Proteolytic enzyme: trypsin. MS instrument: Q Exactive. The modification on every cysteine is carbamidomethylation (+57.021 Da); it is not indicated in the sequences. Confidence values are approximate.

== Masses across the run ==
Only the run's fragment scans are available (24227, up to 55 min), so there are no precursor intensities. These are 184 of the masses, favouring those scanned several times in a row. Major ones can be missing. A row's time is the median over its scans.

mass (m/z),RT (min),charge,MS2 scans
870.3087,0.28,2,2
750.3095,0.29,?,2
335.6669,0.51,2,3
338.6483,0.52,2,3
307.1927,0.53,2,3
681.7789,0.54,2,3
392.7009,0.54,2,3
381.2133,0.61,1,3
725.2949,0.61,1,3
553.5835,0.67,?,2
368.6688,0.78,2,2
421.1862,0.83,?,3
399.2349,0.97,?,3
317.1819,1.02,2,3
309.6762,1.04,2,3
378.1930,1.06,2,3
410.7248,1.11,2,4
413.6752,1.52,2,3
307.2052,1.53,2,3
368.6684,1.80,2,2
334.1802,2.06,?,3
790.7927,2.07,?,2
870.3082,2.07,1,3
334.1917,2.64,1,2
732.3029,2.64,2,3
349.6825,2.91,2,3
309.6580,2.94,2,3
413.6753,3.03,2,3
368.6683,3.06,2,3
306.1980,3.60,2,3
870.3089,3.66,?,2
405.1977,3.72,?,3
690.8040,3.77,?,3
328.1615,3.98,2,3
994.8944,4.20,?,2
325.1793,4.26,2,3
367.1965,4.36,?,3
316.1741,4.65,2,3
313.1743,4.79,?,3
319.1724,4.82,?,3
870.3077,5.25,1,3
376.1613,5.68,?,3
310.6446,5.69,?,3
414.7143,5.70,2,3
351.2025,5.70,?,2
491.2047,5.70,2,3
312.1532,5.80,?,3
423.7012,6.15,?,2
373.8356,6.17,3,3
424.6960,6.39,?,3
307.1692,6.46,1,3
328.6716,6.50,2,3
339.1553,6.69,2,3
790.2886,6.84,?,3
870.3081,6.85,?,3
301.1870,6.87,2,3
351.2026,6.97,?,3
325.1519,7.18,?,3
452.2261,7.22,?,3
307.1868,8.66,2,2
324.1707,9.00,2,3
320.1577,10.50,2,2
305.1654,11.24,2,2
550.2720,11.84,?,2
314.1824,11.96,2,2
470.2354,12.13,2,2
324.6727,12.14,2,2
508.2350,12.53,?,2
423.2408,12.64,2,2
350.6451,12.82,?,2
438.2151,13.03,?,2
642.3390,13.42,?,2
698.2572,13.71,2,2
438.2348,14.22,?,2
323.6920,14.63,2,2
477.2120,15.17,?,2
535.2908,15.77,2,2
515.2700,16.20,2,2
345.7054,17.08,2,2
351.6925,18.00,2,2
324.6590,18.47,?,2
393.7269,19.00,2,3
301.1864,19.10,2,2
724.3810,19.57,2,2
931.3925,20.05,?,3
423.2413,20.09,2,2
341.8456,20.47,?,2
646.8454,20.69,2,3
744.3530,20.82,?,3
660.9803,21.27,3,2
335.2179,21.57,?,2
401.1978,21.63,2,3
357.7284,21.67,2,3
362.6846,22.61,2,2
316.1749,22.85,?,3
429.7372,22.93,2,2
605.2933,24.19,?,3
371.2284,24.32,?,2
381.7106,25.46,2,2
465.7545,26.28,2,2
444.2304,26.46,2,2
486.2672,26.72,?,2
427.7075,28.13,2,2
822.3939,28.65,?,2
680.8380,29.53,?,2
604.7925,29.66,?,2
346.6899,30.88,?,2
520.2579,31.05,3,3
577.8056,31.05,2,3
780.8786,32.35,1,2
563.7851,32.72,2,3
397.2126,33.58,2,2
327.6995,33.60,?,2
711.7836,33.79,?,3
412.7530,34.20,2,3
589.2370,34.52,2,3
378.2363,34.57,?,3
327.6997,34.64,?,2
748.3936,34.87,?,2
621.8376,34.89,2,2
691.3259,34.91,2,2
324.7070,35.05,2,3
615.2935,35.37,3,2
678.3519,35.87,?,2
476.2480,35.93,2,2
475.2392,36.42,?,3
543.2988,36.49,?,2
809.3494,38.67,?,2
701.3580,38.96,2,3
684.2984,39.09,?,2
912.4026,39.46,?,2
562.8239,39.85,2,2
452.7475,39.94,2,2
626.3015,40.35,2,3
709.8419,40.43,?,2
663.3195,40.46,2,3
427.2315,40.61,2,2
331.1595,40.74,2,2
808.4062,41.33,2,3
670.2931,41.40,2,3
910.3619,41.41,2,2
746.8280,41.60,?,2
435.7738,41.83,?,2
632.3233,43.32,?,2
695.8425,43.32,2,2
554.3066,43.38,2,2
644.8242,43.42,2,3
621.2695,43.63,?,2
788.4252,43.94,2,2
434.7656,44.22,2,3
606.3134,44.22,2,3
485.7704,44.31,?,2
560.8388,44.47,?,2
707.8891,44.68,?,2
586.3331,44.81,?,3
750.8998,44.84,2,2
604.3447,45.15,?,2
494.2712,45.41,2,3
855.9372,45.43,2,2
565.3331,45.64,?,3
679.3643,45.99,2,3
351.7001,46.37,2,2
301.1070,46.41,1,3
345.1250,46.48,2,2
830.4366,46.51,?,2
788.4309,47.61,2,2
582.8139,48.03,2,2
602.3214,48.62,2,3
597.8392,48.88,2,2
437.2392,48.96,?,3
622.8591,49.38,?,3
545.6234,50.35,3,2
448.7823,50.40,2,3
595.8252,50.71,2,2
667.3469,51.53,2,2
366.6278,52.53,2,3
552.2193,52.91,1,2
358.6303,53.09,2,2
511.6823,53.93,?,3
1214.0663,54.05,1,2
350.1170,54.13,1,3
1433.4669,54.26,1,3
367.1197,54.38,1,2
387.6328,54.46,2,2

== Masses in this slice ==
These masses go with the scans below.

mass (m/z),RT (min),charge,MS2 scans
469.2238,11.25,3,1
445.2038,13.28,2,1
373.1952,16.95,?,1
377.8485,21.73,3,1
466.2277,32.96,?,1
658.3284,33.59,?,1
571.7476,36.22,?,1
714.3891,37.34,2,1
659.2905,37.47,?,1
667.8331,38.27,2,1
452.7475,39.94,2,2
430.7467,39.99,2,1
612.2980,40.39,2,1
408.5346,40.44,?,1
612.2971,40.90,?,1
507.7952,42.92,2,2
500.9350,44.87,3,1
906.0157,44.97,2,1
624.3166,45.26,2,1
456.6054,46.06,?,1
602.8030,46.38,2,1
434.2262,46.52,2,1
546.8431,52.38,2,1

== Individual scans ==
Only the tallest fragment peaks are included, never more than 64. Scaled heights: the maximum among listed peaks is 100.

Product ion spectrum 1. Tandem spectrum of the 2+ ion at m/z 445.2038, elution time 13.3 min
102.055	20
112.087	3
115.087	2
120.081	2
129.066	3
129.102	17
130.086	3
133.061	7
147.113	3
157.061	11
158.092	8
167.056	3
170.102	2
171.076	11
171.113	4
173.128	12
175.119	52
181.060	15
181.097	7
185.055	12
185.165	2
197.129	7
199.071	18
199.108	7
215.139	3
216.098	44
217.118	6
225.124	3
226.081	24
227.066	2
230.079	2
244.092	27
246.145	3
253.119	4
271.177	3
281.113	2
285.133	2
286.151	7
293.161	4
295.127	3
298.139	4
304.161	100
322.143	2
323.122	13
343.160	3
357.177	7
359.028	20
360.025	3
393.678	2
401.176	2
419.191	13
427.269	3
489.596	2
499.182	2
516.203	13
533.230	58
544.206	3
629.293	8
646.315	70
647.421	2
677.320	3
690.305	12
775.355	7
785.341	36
Fragment assignments:
- y1 +R, 175.119
- y2 +E, 304.161
- y3 +D, 419.191
- y4 +N, 533.230
- y5 +L, 646.315
- y6 +E, 775.355
- b2 +NE, 244.092
- b3 +L, 357.177
- y1-NH3, 158.092
- y2-H2O, 286.151
- y3-H2O, 401.176
- y4-NH3, 516.203
- y5-NH3, 629.293
- b2-H2O, 226.081
- b2-NH3, 227.066
- a2, 216.098
- int. ND, 230.079
- int. LND, 343.160
- immonium E, 102.055
- immonium R-NH3, 112.087
Suggested sequence: NELNDER - 0.99

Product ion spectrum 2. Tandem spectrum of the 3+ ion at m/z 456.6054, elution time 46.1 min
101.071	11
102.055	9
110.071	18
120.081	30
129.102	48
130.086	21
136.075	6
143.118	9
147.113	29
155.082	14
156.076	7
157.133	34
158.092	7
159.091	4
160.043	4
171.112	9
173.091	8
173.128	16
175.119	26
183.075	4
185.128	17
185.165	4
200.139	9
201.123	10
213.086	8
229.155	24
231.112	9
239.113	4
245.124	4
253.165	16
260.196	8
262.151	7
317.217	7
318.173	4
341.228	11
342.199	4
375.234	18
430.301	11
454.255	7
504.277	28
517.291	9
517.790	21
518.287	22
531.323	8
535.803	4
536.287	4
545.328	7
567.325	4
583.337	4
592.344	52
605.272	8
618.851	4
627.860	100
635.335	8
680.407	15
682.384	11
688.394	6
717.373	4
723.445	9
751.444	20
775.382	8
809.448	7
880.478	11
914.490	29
Fragment assignments:
- y1 +R, 175.119
- y2 +S, 262.151
- y3 +L, 375.234
- y4 +E, 504.277
- y6 +AI, 688.394
- y8 +PE, 914.490
- y9^2 +R, 535.803
- y10^2 +I, 592.344
- y11^2 +A, 627.860
- b2 +IA, 185.128
- b6, 680.407
- b7 +A, 751.444
- y1-NH3, 158.092
- y2-NH3, 245.124
- y10-H2O^2, 583.337
- y11-H2O^2, 618.851
- a2, 157.133
- a7, 723.445
- int. LS-CO, 173.128
- int. LS, 201.123
- int. AIR, 341.228
- immonium E, 102.055
Suggested sequence: IAIRPEAIELSR - 0.99

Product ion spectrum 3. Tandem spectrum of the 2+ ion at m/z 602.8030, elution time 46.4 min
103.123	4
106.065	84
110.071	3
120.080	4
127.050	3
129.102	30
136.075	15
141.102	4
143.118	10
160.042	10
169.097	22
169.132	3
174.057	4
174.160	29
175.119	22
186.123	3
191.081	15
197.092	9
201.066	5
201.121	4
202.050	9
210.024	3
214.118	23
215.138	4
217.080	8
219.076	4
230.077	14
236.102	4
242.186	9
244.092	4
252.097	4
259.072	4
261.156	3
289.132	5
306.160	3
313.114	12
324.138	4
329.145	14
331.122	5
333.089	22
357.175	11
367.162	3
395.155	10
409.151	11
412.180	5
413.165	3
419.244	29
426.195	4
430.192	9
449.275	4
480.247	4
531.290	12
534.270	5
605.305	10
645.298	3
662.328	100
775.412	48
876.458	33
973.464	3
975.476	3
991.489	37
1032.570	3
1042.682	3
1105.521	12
Fragment assignments:
- y1 +R, 175.119
- y2 +M, 306.160
- y3 +I, 419.244
- y4 +D, 534.270
- y5 +A, 605.305
- y6 +G, 662.328
- y7 +L, 775.412
- y8 +T, 876.458
- y9 +D, 991.489
- y10 +N, 1105.521
- b2 +VN, 214.118
- b3 +D, 329.145
- b4 +T, 430.192
- y2-NH3, 289.132
- y6-NH3, 645.298
- b2-NH3, 197.092
- b4-H2O, 412.180
- b4-NH3, 413.165
- a2, 186.123
- int. TL, 215.138
- int. DT, 217.080
- int. ND, 230.077
- int. GAD, 244.092
- int. NDT-H2O, 313.114
- int. NDT, 331.122
- int. LGAD, 357.175
Suggested sequence: VNDTLGADIMR - 0.99

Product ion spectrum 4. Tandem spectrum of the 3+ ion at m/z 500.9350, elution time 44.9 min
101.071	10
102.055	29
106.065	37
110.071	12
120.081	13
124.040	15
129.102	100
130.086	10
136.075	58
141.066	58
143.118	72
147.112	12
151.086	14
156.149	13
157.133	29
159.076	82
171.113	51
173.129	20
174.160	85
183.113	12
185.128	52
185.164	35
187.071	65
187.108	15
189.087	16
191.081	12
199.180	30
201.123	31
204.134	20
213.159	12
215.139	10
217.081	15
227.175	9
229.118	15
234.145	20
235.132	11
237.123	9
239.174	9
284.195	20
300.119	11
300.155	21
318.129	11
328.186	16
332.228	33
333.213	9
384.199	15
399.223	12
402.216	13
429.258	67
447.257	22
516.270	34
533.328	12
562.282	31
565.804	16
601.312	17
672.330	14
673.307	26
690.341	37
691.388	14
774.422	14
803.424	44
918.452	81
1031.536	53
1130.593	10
Fragment assignments:
- y1 +K, 147.112
- y2 +G, 204.134
- y3 +K, 332.228
- y4 +D, 447.257
- y5 +D, 562.282
- y6 +Q, 690.341
- y7 +I, 803.424
- y7^2, 402.216
- y8 +D, 918.452
- y9 +L, 1031.536
- y9^2, 516.270
- y10 +V, 1130.593
- y10^2, 565.804
- b2 +GE, 187.071
- b3 +I, 300.155
- y1-H2O, 129.102
- y1-NH3, 130.086
- y2-NH3, 187.108
- y6-H2O, 672.330
- y6-NH3, 673.307
- a2, 159.076
- int. IAV, 284.195
- int. VLD, 328.186
- int. AVLD, 399.223
- immonium Q, 101.071
- immonium E, 102.055
Suggested sequence: GEIAVLDIQDDKGK - 0.99

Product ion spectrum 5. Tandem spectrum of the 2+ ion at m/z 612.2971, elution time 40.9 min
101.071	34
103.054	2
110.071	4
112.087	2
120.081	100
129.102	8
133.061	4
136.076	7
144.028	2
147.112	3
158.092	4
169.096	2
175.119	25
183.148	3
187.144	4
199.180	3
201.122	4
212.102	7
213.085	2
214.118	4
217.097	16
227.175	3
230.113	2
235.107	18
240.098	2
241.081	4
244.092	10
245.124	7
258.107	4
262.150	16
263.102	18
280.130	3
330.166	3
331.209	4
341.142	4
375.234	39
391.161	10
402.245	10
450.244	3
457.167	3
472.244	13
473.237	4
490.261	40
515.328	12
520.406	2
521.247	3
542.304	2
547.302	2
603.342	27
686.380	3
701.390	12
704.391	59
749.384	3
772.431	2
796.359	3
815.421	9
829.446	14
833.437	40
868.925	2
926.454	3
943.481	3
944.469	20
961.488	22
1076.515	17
Fragment assignments:
- y1 +R, 175.119
- y2 +S, 262.150
- y3 +I, 375.234
- y4 +D, 490.261
- y5 +I, 603.342
- y6 +T, 704.391
- y7 +E, 833.437
- y8 +Q, 961.488
- y9 +D, 1076.515
- b2 +FD, 263.102
- b3 +Q, 391.161
- y1-NH3, 158.092
- y2-NH3, 245.124
- y4-NH3, 473.237
- y6-H2O, 686.380
- y7-H2O, 815.421
- y8-H2O, 943.481
- y8-NH3, 944.469
- a2, 235.107
- int. IS, 201.122
- int. QE-CO, 230.113
- int. QE-H2O, 240.098
- int. DQ, 244.092
- int. QE, 258.107
- int. TID, 330.166
- immonium Q, 101.071
- immonium R-NH3, 112.087
- immonium F, 120.081
Suggested sequence: FDQETIDISR - 0.99

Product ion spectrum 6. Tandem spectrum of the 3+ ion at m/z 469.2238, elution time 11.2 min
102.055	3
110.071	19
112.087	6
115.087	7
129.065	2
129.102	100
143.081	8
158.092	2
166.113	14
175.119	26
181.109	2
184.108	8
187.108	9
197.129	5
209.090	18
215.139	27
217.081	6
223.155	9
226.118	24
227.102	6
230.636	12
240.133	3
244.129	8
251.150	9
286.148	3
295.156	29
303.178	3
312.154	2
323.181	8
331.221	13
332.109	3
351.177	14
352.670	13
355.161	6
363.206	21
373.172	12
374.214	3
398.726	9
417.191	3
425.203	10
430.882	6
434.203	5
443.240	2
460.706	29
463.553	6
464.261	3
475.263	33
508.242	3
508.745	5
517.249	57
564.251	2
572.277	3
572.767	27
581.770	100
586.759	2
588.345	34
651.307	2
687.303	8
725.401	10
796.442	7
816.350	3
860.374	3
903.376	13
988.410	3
Fragment assignments:
- y1 +R, 175.119
- y2 +R, 331.221
- y2^2, 166.113
- y3^2 +E, 230.636
- y4^2 +E, 295.156
- y5^2 +D, 352.670
- y6^2 +E, 417.191
- y7^2 +S, 460.706
- y8^2 +I, 517.249
- y9^2 +E, 581.770
- y10^3 +K, 430.882
- b2 +DK, 244.129
- b3 +E, 373.172
- y1-NH3, 158.092
- y3-NH3, 443.240
- y4-NH3, 572.277
- y4-H2O^2, 286.148
- y5-NH3, 687.303
- y6-NH3, 816.350
- y7-NH3, 903.376
- y8-H2O^2, 508.242
- y9-H2O^2, 572.767
- b2-H2O, 226.118
- b2-NH3, 227.102
- b3-H2O, 355.161
- int. SE, 217.081
- int. SED, 332.109
- immonium E, 102.055
- immonium R-NH3, 112.087
Suggested sequence: DKEISEDEERR - 0.99
Another precursor seems to contribute: AAAHITAGAR, 2+, precursor 469.76. Ions: b2 143.081, y3 303.178, b4 351.177, y4 374.214, b5 464.261, y5 475.263, y6 588.345, y7 725.401, y8 796.442

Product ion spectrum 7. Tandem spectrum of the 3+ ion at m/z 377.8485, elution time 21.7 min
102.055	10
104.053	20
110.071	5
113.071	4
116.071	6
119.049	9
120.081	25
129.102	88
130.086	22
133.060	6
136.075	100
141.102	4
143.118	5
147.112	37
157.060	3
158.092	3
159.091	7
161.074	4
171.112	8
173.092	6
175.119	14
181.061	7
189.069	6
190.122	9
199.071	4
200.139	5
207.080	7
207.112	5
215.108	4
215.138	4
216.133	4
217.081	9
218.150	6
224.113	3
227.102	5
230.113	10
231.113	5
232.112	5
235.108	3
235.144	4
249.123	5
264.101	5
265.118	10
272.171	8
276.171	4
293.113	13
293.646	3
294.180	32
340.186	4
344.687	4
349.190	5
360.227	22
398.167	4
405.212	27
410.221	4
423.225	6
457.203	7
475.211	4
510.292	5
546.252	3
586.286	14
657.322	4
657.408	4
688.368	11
Fragment assignments:
- y1 +K, 147.112
- y2 +F, 294.180
- y3 +E, 423.225
- y4 +Y, 586.286
- y4^2, 293.646
- y5 +A, 657.322
- b2 +SK, 216.133
- b5 +DGS, 475.211
- b6 +A, 546.252
- y1-H2O, 129.102
- y1-NH3, 130.086
- y2-H2O, 276.171
- y3-H2O, 405.212
- b5-H2O, 457.203
- b6-NH3^2, 265.118
- int. AY-CO, 207.112
- int. AY, 235.108
- int. YE, 293.113
- immonium E, 102.055
- immonium F, 120.081
- immonium Y, 136.075
Suggested sequence: SKDGSAYEFK - 0.99

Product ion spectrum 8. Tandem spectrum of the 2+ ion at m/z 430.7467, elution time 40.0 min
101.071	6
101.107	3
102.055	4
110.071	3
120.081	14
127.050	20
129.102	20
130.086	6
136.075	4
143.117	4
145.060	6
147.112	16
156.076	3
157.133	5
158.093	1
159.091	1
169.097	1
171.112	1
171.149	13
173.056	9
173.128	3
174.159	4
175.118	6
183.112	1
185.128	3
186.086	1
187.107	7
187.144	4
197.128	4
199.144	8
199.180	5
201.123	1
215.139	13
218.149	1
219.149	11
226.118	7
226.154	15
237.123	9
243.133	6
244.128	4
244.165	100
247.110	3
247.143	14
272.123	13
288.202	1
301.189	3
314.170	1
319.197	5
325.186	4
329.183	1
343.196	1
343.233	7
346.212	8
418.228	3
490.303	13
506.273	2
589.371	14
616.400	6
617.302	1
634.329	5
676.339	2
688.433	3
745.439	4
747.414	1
Fragment assignments:
- y1 +K, 147.112
- y2 +P, 244.165
- y3 +V, 343.233
- y4 +F, 490.303
- y5 +V, 589.371
- y6 +V, 688.433
- b2 +GD, 173.056
- b3 +V, 272.123
- y1-H2O, 129.102
- y1-NH3, 130.086
- y2-H2O, 226.154
- a2, 145.060
- a3, 244.128
- int. VV-CO, 171.149
- int. VP, 197.128
- int. VV, 199.144
- int. VF-CO, 219.149
- int. VF, 247.143
- int. DVV, 314.170
- int. VVF, 346.212
- immonium K, 101.107
- immonium F, 120.081
Suggested sequence: GDVVFVPK - 0.99

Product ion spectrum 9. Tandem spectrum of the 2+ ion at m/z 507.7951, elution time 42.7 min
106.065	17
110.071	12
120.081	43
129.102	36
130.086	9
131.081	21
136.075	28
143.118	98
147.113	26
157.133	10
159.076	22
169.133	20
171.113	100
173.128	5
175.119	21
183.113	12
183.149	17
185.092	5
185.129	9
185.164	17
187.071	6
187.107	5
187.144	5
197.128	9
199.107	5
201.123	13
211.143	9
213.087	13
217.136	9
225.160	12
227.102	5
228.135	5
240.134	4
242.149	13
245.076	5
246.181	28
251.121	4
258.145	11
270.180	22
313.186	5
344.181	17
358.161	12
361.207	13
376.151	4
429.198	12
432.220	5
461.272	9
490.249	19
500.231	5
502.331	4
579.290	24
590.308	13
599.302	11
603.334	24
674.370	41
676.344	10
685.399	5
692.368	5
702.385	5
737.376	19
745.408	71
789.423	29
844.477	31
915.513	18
Fragment assignments:
- y1 +K, 147.113
- y2 +V, 246.181
- y3 +D, 361.207
- y4 +E, 490.249
- y5 +L, 603.334
- y6 +A, 674.370
- y7 +A, 745.408
- y8 +V, 844.477
- y9 +A, 915.513
- b2 +VA, 171.113
- b3 +V, 270.180
- y1-H2O, 129.102
- y1-NH3, 130.086
- y3-NH3, 344.181
- a2, 143.118
- int. AL-CO, 157.133
- int. AL, 185.129
- int. AVA, 242.149
- int. ED, 245.076
- int. AVAA, 313.186
- int. LED, 358.161
- int. ALED, 429.198
Suggested sequence: VAVAALEDVK - 0.99

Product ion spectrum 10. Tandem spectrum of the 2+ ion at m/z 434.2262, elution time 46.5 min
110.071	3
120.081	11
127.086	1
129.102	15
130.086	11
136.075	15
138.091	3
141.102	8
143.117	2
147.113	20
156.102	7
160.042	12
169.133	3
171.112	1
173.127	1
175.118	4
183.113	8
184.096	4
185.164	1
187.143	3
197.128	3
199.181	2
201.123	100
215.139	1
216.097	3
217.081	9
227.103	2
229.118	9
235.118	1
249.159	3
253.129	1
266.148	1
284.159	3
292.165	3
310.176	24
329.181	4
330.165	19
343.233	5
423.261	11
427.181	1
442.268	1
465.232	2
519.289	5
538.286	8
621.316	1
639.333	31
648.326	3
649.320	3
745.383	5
Fragment assignments:
- y1 +K, 147.113
- y2 +Y, 310.176
- y3 +L, 423.261
- y4 +D, 538.286
- y5 +T, 639.333
- b2 +DL, 229.118
- b3 +T, 330.165
- y1-H2O, 129.102
- y1-NH3, 130.086
- y2-H2O, 292.165
- b4-H2O, 427.181
- a2, 201.123
- int. LT-CO, 187.143
- int. LT-H2O, 197.128
- int. LT, 215.139
- int. TD, 217.081
- immonium Y, 136.075
Suggested sequence: DLTDLYK - 0.95

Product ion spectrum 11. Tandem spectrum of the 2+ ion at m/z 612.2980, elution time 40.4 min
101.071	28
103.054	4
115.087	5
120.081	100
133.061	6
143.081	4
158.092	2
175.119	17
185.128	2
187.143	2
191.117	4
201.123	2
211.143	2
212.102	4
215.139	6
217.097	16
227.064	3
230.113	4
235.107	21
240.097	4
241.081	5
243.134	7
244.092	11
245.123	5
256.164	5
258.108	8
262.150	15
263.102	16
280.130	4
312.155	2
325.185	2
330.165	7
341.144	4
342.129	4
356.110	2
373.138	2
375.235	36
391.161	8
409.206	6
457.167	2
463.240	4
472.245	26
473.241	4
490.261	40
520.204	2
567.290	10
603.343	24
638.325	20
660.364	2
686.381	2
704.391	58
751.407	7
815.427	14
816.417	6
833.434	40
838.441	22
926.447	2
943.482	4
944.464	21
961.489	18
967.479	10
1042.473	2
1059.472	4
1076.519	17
Same precursor as scan 5. The peaks in common include scan 5's y2, y3, y4, y5, y6, y7, y8 and y9.
Fragment assignments:
- y1 +R, 175.119
- y2 +S, 262.150
- y3 +I, 375.235
- y4 +D, 490.261
- y5 +I, 603.343
- y6 +T, 704.391
- y7 +E, 833.434
- y8 +Q, 961.489
- y9 +D, 1076.519
- b2 +FD, 263.102
- b3 +Q, 391.161
- b4 +E, 520.204
- y1-NH3, 158.092
- y2-NH3, 245.123
- y6-H2O, 686.381
- y7-H2O, 815.427
- y8-H2O, 943.482
- y8-NH3, 944.464
- a2, 235.107
- int. TI-CO, 187.143
- int. IS, 201.123
- int. TI, 215.139
- int. QE-CO, 230.113
- int. QE-H2O, 240.097
- int. DQ, 244.092
- int. QE, 258.108
- int. TID-H2O, 312.155
- int. TID, 330.165
- immonium Q, 101.071
- immonium F, 120.081
Suggested sequence: FDQETIDISR - 0.99

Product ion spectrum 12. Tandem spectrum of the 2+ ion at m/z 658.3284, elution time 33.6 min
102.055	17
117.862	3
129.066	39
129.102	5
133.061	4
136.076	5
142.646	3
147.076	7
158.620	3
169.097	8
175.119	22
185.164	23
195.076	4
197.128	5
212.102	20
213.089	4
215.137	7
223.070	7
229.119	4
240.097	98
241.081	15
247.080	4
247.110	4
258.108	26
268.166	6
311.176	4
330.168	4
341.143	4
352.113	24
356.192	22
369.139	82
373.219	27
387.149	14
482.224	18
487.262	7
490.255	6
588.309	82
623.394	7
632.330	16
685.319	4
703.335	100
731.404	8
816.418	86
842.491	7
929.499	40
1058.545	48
Fragment assignments:
- y1 +R, 175.119
- y3 +PT, 373.219
- y4 +N, 487.262
- y5 +T, 588.309
- y6 +D, 703.335
- y7 +I, 816.418
- y8 +L, 929.499
- y9 +E, 1058.545
- b2 +EQ, 258.108
- b3 +E, 387.149
- y3-NH3, 356.192
- y6-H2O, 685.319
- b2-H2O, 240.097
- b2-NH3, 241.081
- b3-H2O, 369.139
- b4-H2O, 482.224
- a1, 102.055
- int. NP, 212.102
- int. ID, 229.119
- int. IDT, 330.168
Suggested sequence: EQELIDTNPTR - 0.99

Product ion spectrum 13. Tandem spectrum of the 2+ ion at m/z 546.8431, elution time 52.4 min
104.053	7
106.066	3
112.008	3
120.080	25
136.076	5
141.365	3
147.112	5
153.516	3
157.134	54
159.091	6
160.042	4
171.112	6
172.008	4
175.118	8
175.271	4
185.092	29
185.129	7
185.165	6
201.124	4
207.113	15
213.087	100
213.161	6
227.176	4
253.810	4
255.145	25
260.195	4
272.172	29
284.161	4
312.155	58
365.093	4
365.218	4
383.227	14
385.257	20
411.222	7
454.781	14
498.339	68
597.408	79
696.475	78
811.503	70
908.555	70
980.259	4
Fragment assignments:
- y1 +R, 175.118
- y2 +P, 272.172
- y3 +L, 385.257
- y4 +L, 498.339
- y5 +V, 597.408
- y6 +V, 696.475
- y7 +D, 811.503
- y8 +P, 908.555
- y8^2, 454.781
- b2 +AL, 185.129
- y2-NH3, 255.145
- a2, 157.134
- int. PD-CO, 185.092
- int. VL-CO, 185.165
- int. PD, 213.087
- int. VL, 213.161
- int. LL, 227.176
- int. PDV, 312.155
- int. PDVV, 411.222
Suggested sequence: ALPDVVLLPR - 0.99

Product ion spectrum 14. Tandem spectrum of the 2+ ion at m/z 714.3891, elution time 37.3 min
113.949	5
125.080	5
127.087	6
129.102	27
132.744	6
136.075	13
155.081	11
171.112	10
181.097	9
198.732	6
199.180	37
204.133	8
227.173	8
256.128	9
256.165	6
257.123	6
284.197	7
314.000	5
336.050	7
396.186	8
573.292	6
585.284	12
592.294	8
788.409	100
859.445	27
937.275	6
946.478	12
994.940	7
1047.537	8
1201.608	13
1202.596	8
Fragment assignments:
- y2 +GK, 204.133
- y6, 592.294
- y8 +PV, 788.409
- y9 +A, 859.445
- y10 +S, 946.478
- y11 +T, 1047.537
- y13 +GP, 1201.608
- b2 +LL, 227.173
- b3 +G, 284.197
- y1-H2O, 129.102
- a2, 199.180
- int. GP-CO, 127.087
- int. GP, 155.081
- int. LG, 171.112
- int. GPT, 256.128
- int. PVTTAD, 585.284
Suggested sequence: LLGPTSAPVTTADGK - 0.99

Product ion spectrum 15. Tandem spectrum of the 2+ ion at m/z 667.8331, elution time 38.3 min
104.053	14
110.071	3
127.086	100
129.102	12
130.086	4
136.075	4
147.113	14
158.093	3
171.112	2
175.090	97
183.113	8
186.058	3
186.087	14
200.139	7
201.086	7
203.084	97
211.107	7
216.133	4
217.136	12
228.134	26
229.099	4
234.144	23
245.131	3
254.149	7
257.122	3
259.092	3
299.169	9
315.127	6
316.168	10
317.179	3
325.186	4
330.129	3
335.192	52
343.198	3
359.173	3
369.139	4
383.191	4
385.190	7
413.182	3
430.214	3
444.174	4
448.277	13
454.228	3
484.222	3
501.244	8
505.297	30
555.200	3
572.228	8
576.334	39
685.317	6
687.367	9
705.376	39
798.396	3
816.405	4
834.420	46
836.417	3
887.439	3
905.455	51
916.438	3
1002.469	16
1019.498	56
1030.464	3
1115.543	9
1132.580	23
Fragment assignments:
- y1 +K, 147.113
- y2 +S, 234.144
- y3 +T, 335.192
- y4 +I, 448.277
- y5 +G, 505.297
- y6 +A, 576.334
- y7 +E, 705.376
- y8 +E, 834.420
- y9 +A, 905.455
- y10 +N, 1019.498
- y11 +L, 1132.580
- b2 +AM, 203.084
- b3 +L, 316.168
- b4 +N, 430.214
- b5 +A, 501.244
- y1-H2O, 129.102
- y1-NH3, 130.086
- y2-H2O, 216.133
- y3-H2O, 317.179
- y7-H2O, 687.367
- y8-H2O, 816.405
- y9-H2O, 887.439
- y10-NH3, 1002.469
- b4-NH3, 413.182
- b5-NH3, 484.222
- a2, 175.090
- int. NA-CO, 158.093
- int. GI, 171.112
- int. NA, 186.087
- int. LN-CO, 200.139
- int. AE, 201.086
- int. ML-CO, 217.136
- int. LN, 228.134
- int. ML, 245.131
- int. EE, 259.092
- int. LNA, 299.169
- int. NAE, 315.127
- int. AEE, 330.129
- int. AGIT, 343.198
- int. MLN, 359.173
- int. NAEE, 444.174
- immonium M, 104.053
Suggested sequence: AMLNAEEAGITSK - 0.99

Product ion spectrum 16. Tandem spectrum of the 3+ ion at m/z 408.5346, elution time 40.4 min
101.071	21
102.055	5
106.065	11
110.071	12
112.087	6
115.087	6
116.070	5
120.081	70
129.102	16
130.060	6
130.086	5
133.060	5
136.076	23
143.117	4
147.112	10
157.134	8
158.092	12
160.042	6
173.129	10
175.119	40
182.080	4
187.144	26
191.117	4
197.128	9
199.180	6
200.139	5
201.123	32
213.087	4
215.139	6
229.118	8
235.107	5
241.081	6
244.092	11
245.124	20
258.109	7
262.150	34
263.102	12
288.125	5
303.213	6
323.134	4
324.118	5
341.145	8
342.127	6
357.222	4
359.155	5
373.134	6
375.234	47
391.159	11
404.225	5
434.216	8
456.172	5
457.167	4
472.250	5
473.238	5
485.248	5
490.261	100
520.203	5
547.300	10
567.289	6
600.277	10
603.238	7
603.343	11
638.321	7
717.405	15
The same neutral mass as scan 11, in a different charge state and at about the same time. Recurring here: that scan's b2, b3, b4, y1, y2, y3, y4 and y5.
Fragment assignments:
- y1 +R, 175.119
- y2 +S, 262.150
- y3 +I, 375.234
- y4 +D, 490.261
- y5 +I, 603.343
- b2 +FD, 263.102
- b3 +Q, 391.159
- b4 +E, 520.203
- y1-NH3, 158.092
- y2-NH3, 245.124
- y3-H2O, 357.222
- y4-H2O, 472.250
- y4-NH3, 473.238
- b5-H2O, 603.238
- a2, 235.107
- int. IS-CO, 173.129
- int. TI-CO, 187.144
- int. TI-H2O, 197.128
- int. IS, 201.123
- int. TI, 215.139
- int. ID, 229.118
- int. DQ, 244.092
- int. QE, 258.109
- int. QET-H2O, 341.145
- int. QET, 359.155
- int. DQE, 373.134
- immonium Q, 101.071
- immonium E, 102.055
- immonium R-NH3, 112.087
- immonium F, 120.081
Suggested sequence: FDQETIDISR - 0.99

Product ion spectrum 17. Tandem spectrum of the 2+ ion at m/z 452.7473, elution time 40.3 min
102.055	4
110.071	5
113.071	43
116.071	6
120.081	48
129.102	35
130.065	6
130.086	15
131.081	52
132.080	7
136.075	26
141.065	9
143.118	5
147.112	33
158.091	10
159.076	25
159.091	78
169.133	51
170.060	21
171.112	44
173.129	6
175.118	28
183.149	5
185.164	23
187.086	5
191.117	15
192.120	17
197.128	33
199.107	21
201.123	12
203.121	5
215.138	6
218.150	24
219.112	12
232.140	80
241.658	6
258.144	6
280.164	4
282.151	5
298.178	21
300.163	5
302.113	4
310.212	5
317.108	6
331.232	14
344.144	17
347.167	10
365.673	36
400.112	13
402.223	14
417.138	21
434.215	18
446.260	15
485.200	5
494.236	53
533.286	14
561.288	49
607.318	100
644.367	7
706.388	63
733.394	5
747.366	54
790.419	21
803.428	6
Fragment assignments:
- y1 +R, 175.118
- y2 +G, 232.140
- y3 +D, 347.167
- y4 +F, 494.236
- y5 +I, 607.318
- y6 +V, 706.388
- y7^2 +P, 402.223
- b2 +TP, 199.107
- b3 +V, 298.178
- y1-NH3, 158.091
- b3-H2O, 280.164
- a2, 171.112
- int. PVI, 310.212
- immonium F, 120.081
Suggested sequence: TPVIFDGR - 0.99

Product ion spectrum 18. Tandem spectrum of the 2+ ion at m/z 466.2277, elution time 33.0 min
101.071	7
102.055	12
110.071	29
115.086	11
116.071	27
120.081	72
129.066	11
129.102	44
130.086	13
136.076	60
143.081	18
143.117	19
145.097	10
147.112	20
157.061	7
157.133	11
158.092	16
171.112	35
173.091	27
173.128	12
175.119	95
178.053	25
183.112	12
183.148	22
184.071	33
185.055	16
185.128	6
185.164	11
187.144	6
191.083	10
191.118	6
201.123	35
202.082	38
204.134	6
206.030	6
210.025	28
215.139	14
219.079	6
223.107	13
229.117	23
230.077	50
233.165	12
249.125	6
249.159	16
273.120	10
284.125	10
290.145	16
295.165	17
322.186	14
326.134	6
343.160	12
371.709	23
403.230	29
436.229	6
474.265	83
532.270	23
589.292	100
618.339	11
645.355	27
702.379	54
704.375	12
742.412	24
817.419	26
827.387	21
Fragment assignments:
- y1 +R, 175.119
- y2 +D, 290.145
- y3 +L, 403.230
- y4 +A, 474.265
- y5 +D, 589.292
- y6 +L, 702.379
- b2 +ND, 230.077
- b3 +L, 343.160
- y1-NH3, 158.092
- y2-NH3, 273.120
- b3-NH3, 326.134
- a2, 202.082
Suggested sequence: NDLDALDR - 0.98

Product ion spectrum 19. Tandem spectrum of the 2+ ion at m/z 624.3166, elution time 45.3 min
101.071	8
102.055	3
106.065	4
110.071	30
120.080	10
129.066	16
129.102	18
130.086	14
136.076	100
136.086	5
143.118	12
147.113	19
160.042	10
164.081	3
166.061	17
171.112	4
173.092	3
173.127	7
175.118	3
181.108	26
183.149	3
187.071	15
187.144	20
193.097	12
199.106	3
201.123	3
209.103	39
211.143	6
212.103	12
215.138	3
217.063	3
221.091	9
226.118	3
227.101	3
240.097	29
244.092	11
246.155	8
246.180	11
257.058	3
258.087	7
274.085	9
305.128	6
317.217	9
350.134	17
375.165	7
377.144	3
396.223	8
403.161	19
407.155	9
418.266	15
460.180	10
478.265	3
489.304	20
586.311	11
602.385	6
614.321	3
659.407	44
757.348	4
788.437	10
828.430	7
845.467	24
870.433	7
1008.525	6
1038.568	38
Fragment assignments:
- y1 +K, 147.113
- y2 +V, 246.180
- y3 +A, 317.217
- y4 +T, 418.266
- y5 +A, 489.304
- y6 +I, 602.385
- y7 +G, 659.407
- y9 +GE, 845.467
- y10 +Y, 1008.525
- b2 +(pyro)-QQ, 240.097
- b3 +Y, 403.161
- b4 +G, 460.180
- y1-H2O, 129.102
- y1-NH3, 130.086
- a2, 212.103
- a3, 375.165
- int. GI-CO, 143.118
- int. GI, 171.112
- int. AT, 173.092
- int. GE, 187.071
- int. YG-CO, 193.097
- int. YG, 221.091
- int. GEG, 244.092
- int. YGE, 350.134
- int. YGEG, 407.155
- immonium Q, 101.071
- immonium E, 102.055
- immonium Y, 136.076
Suggested sequence: (pyro)-QQYGEGIATAVK - 0.99

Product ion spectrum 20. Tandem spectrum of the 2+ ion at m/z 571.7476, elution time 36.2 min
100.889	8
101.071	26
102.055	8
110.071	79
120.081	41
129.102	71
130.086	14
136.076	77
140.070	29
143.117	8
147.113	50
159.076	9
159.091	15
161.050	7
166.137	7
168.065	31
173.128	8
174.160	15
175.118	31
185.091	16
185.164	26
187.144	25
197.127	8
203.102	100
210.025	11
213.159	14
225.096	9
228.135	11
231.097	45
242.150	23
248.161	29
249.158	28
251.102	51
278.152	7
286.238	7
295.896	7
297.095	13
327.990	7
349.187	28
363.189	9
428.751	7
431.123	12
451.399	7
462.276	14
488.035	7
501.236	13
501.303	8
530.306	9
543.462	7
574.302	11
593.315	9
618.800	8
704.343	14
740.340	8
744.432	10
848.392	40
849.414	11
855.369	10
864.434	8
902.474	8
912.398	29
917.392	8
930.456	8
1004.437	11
Fragment assignments:
- y1 +K, 147.113
- y2 +M, 278.152
- y3 +A, 349.187
- y4 +L, 462.276
- y5 +M, 593.315
- y6 +M(ox), 740.340
- y7 +D, 855.369
- y8 +G, 912.398
- b2 +TE, 231.097
- y1-H2O, 129.102
- y1-NH3, 130.086
- a2, 203.102
- immonium E, 102.055
Suggested sequence: TEGDM(ox)MLAMK - 0.90 / TEGDMM(ox)LAMK - 0.05

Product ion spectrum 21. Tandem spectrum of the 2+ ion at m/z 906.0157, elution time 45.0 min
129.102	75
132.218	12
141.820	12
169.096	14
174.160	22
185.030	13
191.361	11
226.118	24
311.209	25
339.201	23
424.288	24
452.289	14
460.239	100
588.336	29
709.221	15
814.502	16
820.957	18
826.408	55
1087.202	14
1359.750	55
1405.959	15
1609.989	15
Fragment assignments:
- y4, 460.239
- y5 +K, 588.336
- y7 +IL, 814.502
- y13, 1359.750
- y16^2 +PAL, 820.957
- b4, 339.201
- b5 +L, 452.289
- y1-H2O, 129.102
- a4, 311.209
- a5, 424.288
- int. PA, 169.096
- int. GPA, 226.118
Suggested sequence: LGPALSTGNSVILKPSEK - 0.90

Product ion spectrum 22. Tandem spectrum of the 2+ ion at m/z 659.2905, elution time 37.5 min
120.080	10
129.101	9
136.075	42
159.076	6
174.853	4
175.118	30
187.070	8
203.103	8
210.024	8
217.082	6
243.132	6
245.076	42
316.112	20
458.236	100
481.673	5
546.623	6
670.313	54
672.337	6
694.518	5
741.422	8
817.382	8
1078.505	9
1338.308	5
Fragment assignments:
- y1 +R, 175.118
- y4 +PAD, 458.236
- y6 +PD, 670.313
- y7 +F, 817.382
- b2 +DE, 245.076
- b3 +A, 316.112
- a2, 217.082
- int. AD-CO, 159.076
- int. AD, 187.070
- immonium F, 120.080
Suggested sequence: DEAANFPDPADR - 0.95

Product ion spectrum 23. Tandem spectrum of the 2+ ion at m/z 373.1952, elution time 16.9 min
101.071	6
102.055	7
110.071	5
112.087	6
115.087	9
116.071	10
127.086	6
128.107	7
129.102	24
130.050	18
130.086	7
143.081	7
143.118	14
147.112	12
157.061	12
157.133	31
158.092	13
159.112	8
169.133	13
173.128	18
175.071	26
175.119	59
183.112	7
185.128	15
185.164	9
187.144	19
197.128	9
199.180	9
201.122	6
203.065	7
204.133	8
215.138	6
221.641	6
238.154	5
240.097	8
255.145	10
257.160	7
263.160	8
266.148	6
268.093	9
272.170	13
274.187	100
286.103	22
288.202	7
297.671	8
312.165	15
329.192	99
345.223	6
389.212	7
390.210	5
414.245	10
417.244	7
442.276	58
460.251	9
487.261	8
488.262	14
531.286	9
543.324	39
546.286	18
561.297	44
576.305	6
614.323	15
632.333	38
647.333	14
Fragment assignments:
- y1 +R, 175.119
- y2 +P, 272.170
- y3 +G, 329.192
- y4 +L, 442.276
- y4^2, 221.641
- y5 +T, 543.324
- b2 +DS, 203.065
- y1-NH3, 158.092
- y2-NH3, 255.145
- y3-NH3, 312.165
- y5-H2O^2, 263.160
- b3-H2O, 286.103
- a2, 175.071
- immonium R-NH3, 112.087
Suggested sequence: DSTLGPR - 0.80

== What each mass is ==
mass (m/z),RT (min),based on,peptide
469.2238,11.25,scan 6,DKEISEDEERR
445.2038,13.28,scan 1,NELNDER
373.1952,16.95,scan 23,DSTLGPR (uncertain)
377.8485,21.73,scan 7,SKDGSAYEFK
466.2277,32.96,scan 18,NDLDALDR
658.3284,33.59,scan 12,EQELIDTNPTR
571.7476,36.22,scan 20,TEGDM(ox)MLAMK (site uncertain)
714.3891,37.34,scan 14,LLGPTSAPVTTADGK
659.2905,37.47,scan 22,DEAANFPDPADR
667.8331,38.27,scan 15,AMLNAEEAGITSK
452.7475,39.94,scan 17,TPVIFDGR
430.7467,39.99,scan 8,GDVVFVPK
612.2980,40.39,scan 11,FDQETIDISR
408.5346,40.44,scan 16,FDQETIDISR
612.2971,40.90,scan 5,FDQETIDISR
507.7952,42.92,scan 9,VAVAALEDVK
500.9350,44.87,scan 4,GEIAVLDIQDDKGK
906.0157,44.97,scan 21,LGPALSTGNSVILKPSEK
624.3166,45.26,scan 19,(pyro)-QQYGEGIATAVK
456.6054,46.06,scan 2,IAIRPEAIELSR
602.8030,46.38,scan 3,VNDTLGADIMR
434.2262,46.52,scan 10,DLTDLYK
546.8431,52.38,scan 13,ALPDVVLLPR